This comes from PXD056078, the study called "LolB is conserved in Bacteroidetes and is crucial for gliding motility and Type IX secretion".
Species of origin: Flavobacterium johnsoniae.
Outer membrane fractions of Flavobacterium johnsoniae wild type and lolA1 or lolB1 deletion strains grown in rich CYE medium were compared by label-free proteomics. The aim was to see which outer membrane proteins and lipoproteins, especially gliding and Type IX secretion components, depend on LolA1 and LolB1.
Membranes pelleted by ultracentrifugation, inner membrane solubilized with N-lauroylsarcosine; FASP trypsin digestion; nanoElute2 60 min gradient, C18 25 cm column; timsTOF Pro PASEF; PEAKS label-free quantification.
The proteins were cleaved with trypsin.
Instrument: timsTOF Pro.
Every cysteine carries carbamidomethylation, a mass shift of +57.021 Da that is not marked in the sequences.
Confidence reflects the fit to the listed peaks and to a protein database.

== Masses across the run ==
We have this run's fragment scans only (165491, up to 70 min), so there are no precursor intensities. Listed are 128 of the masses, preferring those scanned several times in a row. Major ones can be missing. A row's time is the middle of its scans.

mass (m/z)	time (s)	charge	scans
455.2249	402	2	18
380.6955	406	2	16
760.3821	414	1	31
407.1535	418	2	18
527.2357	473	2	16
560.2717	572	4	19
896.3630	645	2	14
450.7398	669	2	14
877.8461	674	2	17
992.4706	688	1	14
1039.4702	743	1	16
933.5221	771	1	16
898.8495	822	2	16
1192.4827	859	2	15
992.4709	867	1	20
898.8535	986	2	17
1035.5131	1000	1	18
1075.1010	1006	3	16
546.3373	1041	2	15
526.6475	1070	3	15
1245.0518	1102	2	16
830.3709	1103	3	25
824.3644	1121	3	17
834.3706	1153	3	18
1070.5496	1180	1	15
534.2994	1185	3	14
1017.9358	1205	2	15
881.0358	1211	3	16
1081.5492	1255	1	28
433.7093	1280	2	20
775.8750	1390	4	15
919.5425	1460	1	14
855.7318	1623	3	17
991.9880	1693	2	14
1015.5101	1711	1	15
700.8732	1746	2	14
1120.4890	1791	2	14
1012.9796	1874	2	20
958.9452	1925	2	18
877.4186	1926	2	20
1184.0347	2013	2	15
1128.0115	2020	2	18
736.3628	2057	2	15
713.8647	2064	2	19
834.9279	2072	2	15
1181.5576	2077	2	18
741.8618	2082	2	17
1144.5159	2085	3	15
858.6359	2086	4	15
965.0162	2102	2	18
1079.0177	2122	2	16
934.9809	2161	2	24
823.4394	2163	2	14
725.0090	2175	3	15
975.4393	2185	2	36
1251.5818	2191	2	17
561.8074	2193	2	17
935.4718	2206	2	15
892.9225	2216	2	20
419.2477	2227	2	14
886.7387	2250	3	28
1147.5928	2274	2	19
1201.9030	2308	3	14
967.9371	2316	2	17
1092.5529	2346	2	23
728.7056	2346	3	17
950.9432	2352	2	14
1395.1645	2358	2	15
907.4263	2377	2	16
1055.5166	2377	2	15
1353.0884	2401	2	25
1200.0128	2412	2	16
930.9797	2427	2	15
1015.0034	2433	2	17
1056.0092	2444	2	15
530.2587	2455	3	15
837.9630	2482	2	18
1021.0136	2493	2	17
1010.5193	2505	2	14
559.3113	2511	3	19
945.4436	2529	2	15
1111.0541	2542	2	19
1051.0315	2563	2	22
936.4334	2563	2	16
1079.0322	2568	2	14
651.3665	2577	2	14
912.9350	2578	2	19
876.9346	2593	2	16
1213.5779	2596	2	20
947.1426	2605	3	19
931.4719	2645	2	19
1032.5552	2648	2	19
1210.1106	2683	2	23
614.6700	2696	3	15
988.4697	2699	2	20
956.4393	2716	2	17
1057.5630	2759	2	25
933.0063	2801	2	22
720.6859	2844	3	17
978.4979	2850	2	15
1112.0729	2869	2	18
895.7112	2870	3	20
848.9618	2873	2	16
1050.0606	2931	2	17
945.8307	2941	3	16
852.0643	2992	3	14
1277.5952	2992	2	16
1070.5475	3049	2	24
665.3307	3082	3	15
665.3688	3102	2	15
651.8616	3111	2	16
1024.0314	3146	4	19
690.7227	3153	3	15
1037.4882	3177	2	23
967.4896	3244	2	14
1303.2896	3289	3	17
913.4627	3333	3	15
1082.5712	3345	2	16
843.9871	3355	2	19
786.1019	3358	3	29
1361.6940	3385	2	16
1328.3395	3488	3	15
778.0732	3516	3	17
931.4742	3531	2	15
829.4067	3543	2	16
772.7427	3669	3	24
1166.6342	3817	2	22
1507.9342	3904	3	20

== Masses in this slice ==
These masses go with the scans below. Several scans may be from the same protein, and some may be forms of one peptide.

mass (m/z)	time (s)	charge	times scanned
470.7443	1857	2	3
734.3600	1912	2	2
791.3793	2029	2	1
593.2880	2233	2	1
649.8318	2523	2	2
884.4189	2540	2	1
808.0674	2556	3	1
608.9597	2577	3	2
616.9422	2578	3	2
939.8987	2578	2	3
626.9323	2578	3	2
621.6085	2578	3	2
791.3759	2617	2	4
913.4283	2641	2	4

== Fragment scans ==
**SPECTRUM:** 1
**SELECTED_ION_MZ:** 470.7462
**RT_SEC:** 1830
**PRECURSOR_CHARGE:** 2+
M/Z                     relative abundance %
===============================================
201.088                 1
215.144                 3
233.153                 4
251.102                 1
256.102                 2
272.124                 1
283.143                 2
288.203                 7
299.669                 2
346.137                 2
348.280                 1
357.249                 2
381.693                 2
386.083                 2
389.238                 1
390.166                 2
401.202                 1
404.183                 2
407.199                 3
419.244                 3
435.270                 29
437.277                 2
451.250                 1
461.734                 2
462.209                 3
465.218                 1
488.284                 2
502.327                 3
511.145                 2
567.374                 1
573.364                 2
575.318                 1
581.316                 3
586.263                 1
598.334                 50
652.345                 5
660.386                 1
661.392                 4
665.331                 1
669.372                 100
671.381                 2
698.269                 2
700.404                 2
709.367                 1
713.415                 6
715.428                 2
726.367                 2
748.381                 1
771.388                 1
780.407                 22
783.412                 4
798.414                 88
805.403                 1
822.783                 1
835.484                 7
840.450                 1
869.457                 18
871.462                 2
Call: AAEAYFLR
Certainty: 0.99
Other possibilities: -
Marked peaks: 288.203: y2, 435.270: y3, 598.334: y4, 299.669: y4^2, 669.372: y5, 798.414: y6, 869.457: y7, 272.124: b3, 652.345: y5-17, 780.407: y6-18, 201.088: internal-AE

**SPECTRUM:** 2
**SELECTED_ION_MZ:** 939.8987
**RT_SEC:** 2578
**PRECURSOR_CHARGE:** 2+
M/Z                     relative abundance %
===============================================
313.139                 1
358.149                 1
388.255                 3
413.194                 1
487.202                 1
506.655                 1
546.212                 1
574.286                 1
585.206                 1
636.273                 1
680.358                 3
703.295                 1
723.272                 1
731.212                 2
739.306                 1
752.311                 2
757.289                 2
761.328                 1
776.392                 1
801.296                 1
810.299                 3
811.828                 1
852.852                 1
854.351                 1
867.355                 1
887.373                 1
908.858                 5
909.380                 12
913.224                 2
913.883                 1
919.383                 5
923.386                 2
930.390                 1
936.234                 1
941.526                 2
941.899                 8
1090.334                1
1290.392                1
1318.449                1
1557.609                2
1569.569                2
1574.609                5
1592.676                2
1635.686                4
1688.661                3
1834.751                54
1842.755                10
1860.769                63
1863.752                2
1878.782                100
Call: GWNM[+15.9949]GGTAQELYEAGIK with a calcium ion in place of two protons (+37.947 Da) (unlocalised)
Certainty: 0.40
Other possibilities: other, probability 0.60
Marked peaks: 388.255: y4, 680.358: y6, 761.328: y14^2, 1635.686: y15, 358.149: b3, 1878.782: precursor

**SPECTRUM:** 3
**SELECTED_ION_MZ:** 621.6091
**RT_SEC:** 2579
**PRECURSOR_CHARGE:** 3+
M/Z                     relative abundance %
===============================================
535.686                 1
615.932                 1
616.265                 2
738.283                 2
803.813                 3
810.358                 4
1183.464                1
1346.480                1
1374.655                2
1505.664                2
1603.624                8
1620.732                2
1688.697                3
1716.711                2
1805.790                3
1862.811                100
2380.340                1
Call: GWNMGGTAQELYEAGIK and a potassium ion in place of a proton (+37.956 Da), position not fixed by the fragments
Certainty: 0.40
Other possibilities: other, probability 0.60
Marked peaks: 1505.664: y14, 810.358: y15^2, 1805.790: y16, 1183.464: b11, 1603.624: b15, 1716.711: b16, 615.932: precursor-17^3, 1862.811: precursor, 616.265: precursor-17^3 iso1

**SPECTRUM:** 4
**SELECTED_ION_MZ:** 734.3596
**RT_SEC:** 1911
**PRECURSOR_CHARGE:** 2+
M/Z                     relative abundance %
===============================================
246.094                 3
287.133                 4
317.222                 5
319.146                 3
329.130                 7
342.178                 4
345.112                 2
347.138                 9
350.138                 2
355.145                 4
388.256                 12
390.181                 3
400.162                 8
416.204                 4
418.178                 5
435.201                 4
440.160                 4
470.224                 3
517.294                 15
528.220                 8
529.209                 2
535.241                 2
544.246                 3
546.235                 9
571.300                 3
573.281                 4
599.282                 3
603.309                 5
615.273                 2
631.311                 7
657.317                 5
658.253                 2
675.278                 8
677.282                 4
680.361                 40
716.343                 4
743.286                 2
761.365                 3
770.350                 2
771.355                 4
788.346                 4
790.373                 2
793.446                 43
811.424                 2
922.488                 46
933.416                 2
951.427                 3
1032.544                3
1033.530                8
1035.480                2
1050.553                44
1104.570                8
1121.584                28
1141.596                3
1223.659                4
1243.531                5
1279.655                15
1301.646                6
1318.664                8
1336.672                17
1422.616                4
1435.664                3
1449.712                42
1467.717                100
Call: MGGTAQELYEAGIK
Certainty: 0.99
Other possibilities: -
Marked peaks: 317.222: y3, 388.256: y4, 517.294: y5, 680.361: y6, 793.446: y7, 922.488: y8, 1050.553: y9, 1121.584: y10, 1279.655: y12, 1336.672: y13, 246.094: b3, 347.138: b4, 418.178: b5, 546.235: b6, 675.278: b7, 951.427: b9, 1032.544: y9-18, 1033.530: y9-17, 1104.570: y10-17, 603.309: y11-17^2, 1318.664: y13-18, 329.130: b4-18, 400.162: b5-18, 528.220: b6-18, 529.209: b6-17, 658.253: b7-17, 770.350: b8-18, 933.416: b9-18, 319.146: a4, 390.181: a5, 1467.717: precursor, 287.133: internal-GGTA, 535.241: internal-ELYE

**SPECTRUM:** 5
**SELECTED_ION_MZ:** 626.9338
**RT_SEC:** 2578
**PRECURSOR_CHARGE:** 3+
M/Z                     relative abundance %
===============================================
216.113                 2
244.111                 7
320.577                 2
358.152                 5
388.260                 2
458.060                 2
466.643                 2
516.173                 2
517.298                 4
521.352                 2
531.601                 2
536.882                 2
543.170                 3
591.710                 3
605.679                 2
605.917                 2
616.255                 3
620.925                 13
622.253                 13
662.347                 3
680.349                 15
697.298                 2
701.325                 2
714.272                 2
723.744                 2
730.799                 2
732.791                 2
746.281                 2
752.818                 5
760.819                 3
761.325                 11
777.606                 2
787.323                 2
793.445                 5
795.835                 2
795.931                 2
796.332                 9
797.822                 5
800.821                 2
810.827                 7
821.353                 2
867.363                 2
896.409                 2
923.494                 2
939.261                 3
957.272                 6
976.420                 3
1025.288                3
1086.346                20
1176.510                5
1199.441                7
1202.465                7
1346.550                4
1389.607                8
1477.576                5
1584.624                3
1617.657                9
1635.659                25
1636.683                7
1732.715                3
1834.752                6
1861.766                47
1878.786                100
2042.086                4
Call: GWNM[+15.9949]GGTAQELYEAGIK with a calcium ion in place of two protons (+37.947 Da); the site is not settled
Certainty: 0.40
Other possibilities: other, probability 0.60
Marked peaks: 388.260: y4, 517.298: y5, 680.349: y6, 793.445: y7, 761.325: y14^2, 244.111: b2, 358.152: b3, 1086.346: b10, 1199.441: b11, 1732.715: b16, 662.347: y6-18, 752.818: y14-17^2, 1617.657: y15-18, 216.113: a2, 620.925: precursor-18^3

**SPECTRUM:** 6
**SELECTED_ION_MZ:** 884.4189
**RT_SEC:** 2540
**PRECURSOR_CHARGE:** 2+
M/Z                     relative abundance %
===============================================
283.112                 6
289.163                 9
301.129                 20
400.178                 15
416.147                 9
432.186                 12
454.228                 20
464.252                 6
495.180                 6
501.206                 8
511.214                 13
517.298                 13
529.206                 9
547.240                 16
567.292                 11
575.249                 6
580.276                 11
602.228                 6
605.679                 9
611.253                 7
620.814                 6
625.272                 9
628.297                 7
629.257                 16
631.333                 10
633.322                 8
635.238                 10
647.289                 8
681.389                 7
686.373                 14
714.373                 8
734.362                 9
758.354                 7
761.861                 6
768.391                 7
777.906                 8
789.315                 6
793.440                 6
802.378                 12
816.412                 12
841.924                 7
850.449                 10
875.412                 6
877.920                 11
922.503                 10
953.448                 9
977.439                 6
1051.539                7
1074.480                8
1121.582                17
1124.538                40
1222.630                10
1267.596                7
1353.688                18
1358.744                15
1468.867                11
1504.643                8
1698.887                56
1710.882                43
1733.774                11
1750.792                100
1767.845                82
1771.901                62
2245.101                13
Compared with scan 4, the neutral mass is about 300.12 Da heavier. Recurring here: that scan's y5, y7 and y10. Moved by the same mass: that scan's y8 to 1222.630 (y11 here).
Call: WNMGGTAQELYEAGIK
Certainty: 0.85
Other possibilities: other, probability 0.15
Marked peaks: 517.298: y5, 793.440: y7, 1121.582: y10, 1222.630: y11, 734.362: y14^2, 301.129: b2, 875.412: precursor-18^2, 1767.845: precursor

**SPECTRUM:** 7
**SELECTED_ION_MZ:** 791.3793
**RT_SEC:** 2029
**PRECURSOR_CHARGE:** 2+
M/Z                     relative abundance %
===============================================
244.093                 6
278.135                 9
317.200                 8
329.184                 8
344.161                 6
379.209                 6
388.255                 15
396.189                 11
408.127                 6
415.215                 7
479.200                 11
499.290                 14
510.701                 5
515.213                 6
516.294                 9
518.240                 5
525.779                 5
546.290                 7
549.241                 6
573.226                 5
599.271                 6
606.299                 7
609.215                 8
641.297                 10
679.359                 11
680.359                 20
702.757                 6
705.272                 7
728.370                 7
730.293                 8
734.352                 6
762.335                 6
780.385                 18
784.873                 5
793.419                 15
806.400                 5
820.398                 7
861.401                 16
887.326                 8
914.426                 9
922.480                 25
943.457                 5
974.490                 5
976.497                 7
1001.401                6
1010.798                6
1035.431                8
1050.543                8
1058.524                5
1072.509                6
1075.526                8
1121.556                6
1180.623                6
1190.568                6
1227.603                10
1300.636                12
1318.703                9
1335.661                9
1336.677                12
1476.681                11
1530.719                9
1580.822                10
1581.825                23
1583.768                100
Against scan 4, this peptide measures about 114.04 Da heavier. Recurring here: scan 4's y4, y6, y8, y9 and y13.
Call: NMGGTAQELYEAGIK
Certainty: 0.85
Other possibilities: other, probability 0.15
Marked peaks: 388.255: y4, 680.359: y6, 922.480: y8, 1050.543: y9, 525.779: y9^2, 1336.677: y13, 734.352: y14^2, 499.290: y5-18

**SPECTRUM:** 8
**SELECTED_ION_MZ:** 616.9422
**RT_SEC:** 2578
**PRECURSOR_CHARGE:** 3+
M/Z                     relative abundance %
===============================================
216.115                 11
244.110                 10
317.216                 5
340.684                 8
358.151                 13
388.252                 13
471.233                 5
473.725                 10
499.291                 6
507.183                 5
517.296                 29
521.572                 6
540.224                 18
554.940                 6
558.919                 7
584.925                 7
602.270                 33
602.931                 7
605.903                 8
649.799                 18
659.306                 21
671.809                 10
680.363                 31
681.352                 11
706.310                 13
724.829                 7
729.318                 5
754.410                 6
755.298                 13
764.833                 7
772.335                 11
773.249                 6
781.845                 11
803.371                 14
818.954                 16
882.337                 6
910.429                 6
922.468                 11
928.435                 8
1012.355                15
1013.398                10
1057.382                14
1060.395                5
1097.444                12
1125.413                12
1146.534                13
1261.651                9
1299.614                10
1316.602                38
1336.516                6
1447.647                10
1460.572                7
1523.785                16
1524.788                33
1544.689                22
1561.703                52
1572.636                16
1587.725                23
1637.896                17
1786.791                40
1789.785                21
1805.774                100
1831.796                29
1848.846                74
Call: GWNMGGTAQELYEAGIK with an aluminium ion in place of three protons (+23.958 Da) (unlocalised)
Certainty: 0.40
Other possibilities: other, probability 0.60
Marked peaks: 317.216: y3, 388.252: y4, 517.296: y5, 680.363: y6, 340.684: y6^2, 473.725: y8^2, 803.371: y15^2, 244.110: b2, 358.151: b3, 499.291: y5-18, 928.435: y8-18, 671.809: y13-18^2, 1587.725: y15-18, 216.115: a2

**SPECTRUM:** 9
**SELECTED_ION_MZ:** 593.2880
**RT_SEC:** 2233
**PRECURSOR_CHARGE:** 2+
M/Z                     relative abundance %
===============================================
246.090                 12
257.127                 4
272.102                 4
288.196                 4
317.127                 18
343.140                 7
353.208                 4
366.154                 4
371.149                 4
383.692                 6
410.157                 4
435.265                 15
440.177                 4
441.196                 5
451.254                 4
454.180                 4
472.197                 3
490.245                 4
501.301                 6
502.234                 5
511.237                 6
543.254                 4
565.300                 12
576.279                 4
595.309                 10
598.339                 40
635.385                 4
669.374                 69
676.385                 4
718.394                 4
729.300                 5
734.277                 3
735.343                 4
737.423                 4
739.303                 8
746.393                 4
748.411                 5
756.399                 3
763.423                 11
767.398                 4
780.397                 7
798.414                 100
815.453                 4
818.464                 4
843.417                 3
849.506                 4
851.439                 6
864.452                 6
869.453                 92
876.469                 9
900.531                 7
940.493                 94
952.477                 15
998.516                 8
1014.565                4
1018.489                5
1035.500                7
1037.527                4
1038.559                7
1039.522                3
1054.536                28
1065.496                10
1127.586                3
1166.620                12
Compared with scan 1, the neutral mass is about 245.08 Da heavier. Shared peaks include scan 1's y3, y4, y5, y6 and y7.
Call: MNAAEAYFLR
Certainty: 0.99
Other possibilities: -
Marked peaks: 435.265: y3, 598.339: y4, 669.374: y5, 798.414: y6, 869.453: y7, 940.493: y8, 1054.536: y9, 246.090: b2, 317.127: b3, 780.397: y6-18, 851.439: y7-18, 734.277: b7-17, 257.127: internal-NAA

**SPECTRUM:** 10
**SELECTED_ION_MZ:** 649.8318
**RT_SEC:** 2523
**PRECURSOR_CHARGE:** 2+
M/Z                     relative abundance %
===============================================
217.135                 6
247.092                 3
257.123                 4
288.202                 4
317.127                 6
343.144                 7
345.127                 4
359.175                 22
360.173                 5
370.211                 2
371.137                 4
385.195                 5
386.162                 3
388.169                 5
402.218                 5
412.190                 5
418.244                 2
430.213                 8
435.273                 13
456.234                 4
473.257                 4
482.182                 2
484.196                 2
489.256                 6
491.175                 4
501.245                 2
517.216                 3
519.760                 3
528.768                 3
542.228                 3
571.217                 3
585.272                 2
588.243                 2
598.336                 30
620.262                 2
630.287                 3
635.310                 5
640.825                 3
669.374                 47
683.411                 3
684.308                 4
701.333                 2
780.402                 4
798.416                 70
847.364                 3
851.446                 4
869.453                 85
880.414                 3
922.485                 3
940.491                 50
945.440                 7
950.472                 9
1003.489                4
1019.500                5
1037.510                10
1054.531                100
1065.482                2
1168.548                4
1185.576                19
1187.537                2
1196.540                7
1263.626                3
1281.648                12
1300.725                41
Against scan 9, the neutral mass is about 113.09 Da heavier. Recurring here: scan 9's y3, y4, y5, y6, y7, y8 and y9. Shifted by that mass: scan 9's b2 to 359.175 (b3 here), b3 to 430.213 (b4 here).
Call: LMNAAEAYFLR
Certainty: 0.99
Other possibilities: -
Marked peaks: 288.202: y2, 435.273: y3, 598.336: y4, 669.374: y5, 798.416: y6, 869.453: y7, 940.491: y8, 1054.531: y9, 1185.576: y10, 359.175: b3, 430.213: b4, 501.245: b5, 630.287: b6, 701.333: b7, 418.244: y3-17, 780.402: y6-18, 851.446: y7-18, 922.485: y8-18, 1037.510: y9-17, 1168.548: y10-17, 684.308: b7-17, 847.364: b8-17, 217.135: a2, 402.218: a4, 473.257: a5, 640.825: precursor-18^2, 257.123: internal-NAA, 317.127: internal-MNA, 388.169: internal-MNAA

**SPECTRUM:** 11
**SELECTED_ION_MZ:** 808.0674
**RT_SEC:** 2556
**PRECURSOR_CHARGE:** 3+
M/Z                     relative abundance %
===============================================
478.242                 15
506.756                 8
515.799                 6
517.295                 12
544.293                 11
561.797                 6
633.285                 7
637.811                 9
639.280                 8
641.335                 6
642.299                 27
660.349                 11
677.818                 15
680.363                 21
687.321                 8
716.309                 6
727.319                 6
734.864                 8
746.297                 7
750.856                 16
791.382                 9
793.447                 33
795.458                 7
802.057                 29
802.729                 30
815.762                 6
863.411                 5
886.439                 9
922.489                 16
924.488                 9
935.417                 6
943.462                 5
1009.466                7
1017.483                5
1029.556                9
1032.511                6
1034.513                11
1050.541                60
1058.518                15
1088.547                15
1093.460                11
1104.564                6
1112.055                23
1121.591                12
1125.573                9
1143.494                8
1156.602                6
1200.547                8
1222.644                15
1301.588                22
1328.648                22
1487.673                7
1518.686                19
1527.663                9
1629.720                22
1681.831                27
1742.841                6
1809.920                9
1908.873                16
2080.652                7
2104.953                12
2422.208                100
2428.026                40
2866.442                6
Compared with scan 6, the neutral mass is about 654.36 Da heavier. Recurring here: that scan's y5, y7, y10 and y11.
Call: AEGALRGWNMGGTAQELYEAGIK
Certainty: 0.90
Other possibilities: -
Marked peaks: 517.295: y5, 680.363: y6, 793.447: y7, 922.489: y8, 1050.541: y9, 1121.591: y10, 1222.644: y11, 791.382: y15^2, 478.242: b9^2, 1200.547: b12, 1301.588: b13, 750.856: b15^2, 1629.720: b16, 1742.841: b17, 1104.564: y10-17, 642.299: b13-18^2, 677.818: b14-18^2, 863.411: b17-17^2, 1009.466: b19-17^2, 802.057: precursor-18^3

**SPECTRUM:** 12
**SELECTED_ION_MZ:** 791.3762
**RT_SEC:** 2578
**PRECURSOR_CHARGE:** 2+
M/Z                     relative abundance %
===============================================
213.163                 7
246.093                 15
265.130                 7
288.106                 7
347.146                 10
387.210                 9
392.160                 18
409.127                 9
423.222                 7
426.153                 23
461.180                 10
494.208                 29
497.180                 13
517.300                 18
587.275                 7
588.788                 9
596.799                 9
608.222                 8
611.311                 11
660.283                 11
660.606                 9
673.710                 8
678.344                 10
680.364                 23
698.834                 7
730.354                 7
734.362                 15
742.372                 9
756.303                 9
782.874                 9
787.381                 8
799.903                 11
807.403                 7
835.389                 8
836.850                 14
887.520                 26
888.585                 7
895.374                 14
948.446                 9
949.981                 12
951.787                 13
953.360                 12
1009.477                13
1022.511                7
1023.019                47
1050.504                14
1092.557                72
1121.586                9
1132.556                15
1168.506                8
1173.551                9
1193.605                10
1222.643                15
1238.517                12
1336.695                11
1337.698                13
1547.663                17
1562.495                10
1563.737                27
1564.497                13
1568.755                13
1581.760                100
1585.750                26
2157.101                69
Same precursor as scan 7, but 9 min later. Shared peaks include that scan's y6, y13 and y14^2.
Call: NMGGTAQELYEAGIK
Certainty: 0.75
Other possibilities: other, probability 0.25
Marked peaks: 517.300: y5, 680.364: y6, 1121.586: y10, 1222.643: y11, 1336.695: y13, 734.362: y14^2, 246.093: b2, 461.180: b5, 660.283: b7, 782.874: precursor-17^2, 1581.760: precursor, 1337.698: y13 iso1

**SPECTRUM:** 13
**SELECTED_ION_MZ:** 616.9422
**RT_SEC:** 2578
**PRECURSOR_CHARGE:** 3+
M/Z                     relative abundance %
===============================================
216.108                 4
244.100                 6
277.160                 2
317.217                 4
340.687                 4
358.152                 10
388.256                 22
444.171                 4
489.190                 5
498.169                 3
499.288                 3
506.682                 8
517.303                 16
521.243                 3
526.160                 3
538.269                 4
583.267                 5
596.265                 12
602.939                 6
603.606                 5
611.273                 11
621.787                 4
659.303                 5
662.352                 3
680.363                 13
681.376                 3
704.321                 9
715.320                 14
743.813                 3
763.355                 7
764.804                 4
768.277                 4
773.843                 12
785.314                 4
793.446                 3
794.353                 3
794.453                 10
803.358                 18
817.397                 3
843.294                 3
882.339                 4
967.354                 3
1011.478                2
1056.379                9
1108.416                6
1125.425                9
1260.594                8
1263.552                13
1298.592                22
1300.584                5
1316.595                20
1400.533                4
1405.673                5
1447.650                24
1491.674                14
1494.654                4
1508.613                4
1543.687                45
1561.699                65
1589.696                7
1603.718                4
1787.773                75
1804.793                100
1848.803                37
Against scan 4, the neutral mass is about 381.10 Da heavier. Recurring here: that scan's y3, y4, y5, y6 and y7. Moved by the same mass: scan 4's b7 to 1056.379 (b10 here).
Call: GWNMGGTAQELYEAGIK and an aluminium ion in place of three protons (+23.958 Da), position not fixed by the fragments
Certainty: 0.90
Other possibilities: -
Marked peaks: 317.217: y3, 388.256: y4, 517.303: y5, 680.363: y6, 340.687: y6^2, 793.446: y7, 1491.674: y14, 803.358: y15^2, 358.152: b3, 489.190: b4, 1056.379: b10, 499.288: y5-18, 662.352: y6-18, 794.353: y15-18^2, 611.273: precursor-17^3

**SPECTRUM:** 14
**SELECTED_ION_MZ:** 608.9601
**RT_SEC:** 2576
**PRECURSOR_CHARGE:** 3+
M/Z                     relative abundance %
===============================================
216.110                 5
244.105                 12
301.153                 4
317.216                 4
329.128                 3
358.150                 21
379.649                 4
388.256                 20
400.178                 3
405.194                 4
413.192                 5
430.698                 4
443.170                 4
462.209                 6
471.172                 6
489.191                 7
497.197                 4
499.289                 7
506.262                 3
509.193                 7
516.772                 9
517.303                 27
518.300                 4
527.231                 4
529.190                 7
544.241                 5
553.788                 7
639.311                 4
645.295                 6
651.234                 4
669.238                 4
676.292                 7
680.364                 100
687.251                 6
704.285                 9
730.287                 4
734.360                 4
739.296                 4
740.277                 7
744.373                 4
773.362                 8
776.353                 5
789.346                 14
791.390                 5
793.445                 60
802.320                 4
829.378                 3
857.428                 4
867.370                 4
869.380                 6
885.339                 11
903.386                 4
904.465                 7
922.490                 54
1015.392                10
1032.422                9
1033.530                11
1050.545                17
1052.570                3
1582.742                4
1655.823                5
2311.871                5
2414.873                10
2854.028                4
Against scan 13, this peptide measures about 23.95 Da lighter. Recurring here: scan 13's b3, b4, y3, y4, y5, y6 and y7. Shifted by that mass, divided by the ion's charge: that scan's b10 to 1032.422, y15^2 to 791.390.
Call: GWNMGGTAQELYEAGIK
Certainty: 0.99
Other possibilities: -
Marked peaks: 317.216: y3, 388.256: y4, 517.303: y5, 680.364: y6, 793.445: y7, 922.490: y8, 1050.545: y9, 734.360: y14^2, 791.390: y15^2, 244.105: b2, 358.150: b3, 489.191: b4, 704.285: b7, 903.386: b9, 1032.422: b10, 499.289: y5-18, 904.465: y8-18, 1033.530: y9-17, 516.772: y9-18^2, 471.172: b4-18, 529.190: b5-17, 687.251: b7-17, 1015.392: b10-17, 216.110: a2, 676.292: a7, 301.153: internal-TAQ

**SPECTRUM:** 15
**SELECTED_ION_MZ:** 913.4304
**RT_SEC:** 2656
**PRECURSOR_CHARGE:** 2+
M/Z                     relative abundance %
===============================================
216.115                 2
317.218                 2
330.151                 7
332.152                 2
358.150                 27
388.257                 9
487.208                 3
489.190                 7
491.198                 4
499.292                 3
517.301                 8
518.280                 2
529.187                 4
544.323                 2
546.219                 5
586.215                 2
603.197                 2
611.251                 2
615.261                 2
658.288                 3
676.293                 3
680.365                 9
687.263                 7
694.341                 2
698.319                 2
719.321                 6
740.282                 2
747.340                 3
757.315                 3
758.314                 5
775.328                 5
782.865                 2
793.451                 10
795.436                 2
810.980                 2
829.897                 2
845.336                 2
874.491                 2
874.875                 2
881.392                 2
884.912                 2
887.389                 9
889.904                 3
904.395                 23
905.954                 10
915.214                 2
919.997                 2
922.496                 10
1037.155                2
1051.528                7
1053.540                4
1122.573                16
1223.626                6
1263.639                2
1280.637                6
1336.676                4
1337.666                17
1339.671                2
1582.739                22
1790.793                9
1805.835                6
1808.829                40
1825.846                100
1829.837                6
Compared with scan 14, the neutral mass is about 0.99 Da heavier. Recurring here: scan 14's b3, b4, y3, y4, y5, y6, y7 and y8. Moved by the same mass: scan 14's y9 to 1051.528.
Call: GWNMGGTAQ[+0.9840]ELYEAGIK
Certainty: 0.99
Other possibilities: -
Marked peaks: 317.218: y3, 388.257: y4, 517.301: y5, 680.365: y6, 793.451: y7, 922.496: y8, 1051.528: y9, 1122.573: y10, 1223.626: y11, 1280.637: y12, 1337.666: y13, 1582.739: y15, 884.912: y16^2, 358.150: b3, 489.190: b4, 546.219: b5, 775.328: b8, 499.292: y5-18, 782.865: y15-18^2, 529.187: b5-17, 586.215: b6-17, 687.263: b7-17, 757.315: b8-18, 216.115: a2, 330.151: a3, 1825.846: precursor

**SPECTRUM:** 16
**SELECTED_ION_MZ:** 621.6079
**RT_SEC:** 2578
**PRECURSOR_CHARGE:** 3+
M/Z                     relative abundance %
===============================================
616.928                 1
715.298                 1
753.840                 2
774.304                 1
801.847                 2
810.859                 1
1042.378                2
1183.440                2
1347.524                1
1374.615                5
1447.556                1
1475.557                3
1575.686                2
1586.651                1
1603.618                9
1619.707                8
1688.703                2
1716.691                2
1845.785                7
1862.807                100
Call: GWNMGGTAQELYEAGIK + a calcium ion in place of two protons (+37.947 Da) (site open)
Certainty: 0.40
Other possibilities: other, probability 0.60
Marked peaks: 1374.615: y13, 1619.707: y15, 1183.440: b11, 1475.557: b13, 1603.618: b15, 1716.691: b16, 801.847: y15-17^2, 1447.556: a13, 1688.703: a16, 1862.807: precursor

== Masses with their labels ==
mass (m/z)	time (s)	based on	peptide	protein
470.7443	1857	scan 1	AAEAYFLR	RagB/SusD domain protein (A5FB66)
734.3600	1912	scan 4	MGGTAQELYEAGIK	RagB/SusD domain protein (A5FB66)
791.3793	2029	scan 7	NMGGTAQELYEAGIK	RagB/SusD domain protein (A5FB66)
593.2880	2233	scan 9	MNAAEAYFLR	RagB/SusD domain protein (A5FB66)
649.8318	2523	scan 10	LMNAAEAYFLR	RagB/SusD domain protein (A5FB66)
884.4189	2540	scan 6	WNMGGTAQELYEAGIK	RagB/SusD domain protein (A5FB66)
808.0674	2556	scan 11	AEGALRGWNMGGTAQELYEAGIK	RagB/SusD domain protein (A5FB66)
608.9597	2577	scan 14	GWNMGGTAQELYEAGIK	RagB/SusD domain protein (A5FB66)
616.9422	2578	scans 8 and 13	GWNMGGTAQELYEAGIK + an aluminium ion in place of three protons (+23.958 Da) (site open)	RagB/SusD domain protein (A5FB66)
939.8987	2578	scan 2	GWNM[+15.9949]GGTAQELYEAGIK + a calcium ion in place of two protons (+37.947 Da) (site open) (only a guess)	RagB/SusD domain protein (A5FB66), if the peptide is right
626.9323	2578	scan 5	GWNM[+15.9949]GGTAQELYEAGIK and a calcium ion in place of two protons (+37.947 Da), position not fixed by the fragments (only a guess)	RagB/SusD domain protein (A5FB66), if the peptide is right
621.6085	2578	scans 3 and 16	GWNMGGTAQELYEAGIK with a potassium ion in place of a proton (+37.956 Da); the site is not settled (only a guess)	RagB/SusD domain protein (A5FB66), if the peptide is right
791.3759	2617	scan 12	NMGGTAQELYEAGIK (uncertain)	RagB/SusD domain protein (A5FB66), if the peptide is right
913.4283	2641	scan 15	GWNMGGTAQ[+0.9840]ELYEAGIK	RagB/SusD domain protein (A5FB66)

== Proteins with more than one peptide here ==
- Scans 1, 4, 6, 7, 9, 10, 11, 13, 14 and 15: 8 peptides of RagB/SusD domain protein (Fjoh_4558, A5FB66). These scans cover residues 347-380 of its 526 residues. Scans 2, 3, 5, 8, 12 and 16 may belong here too.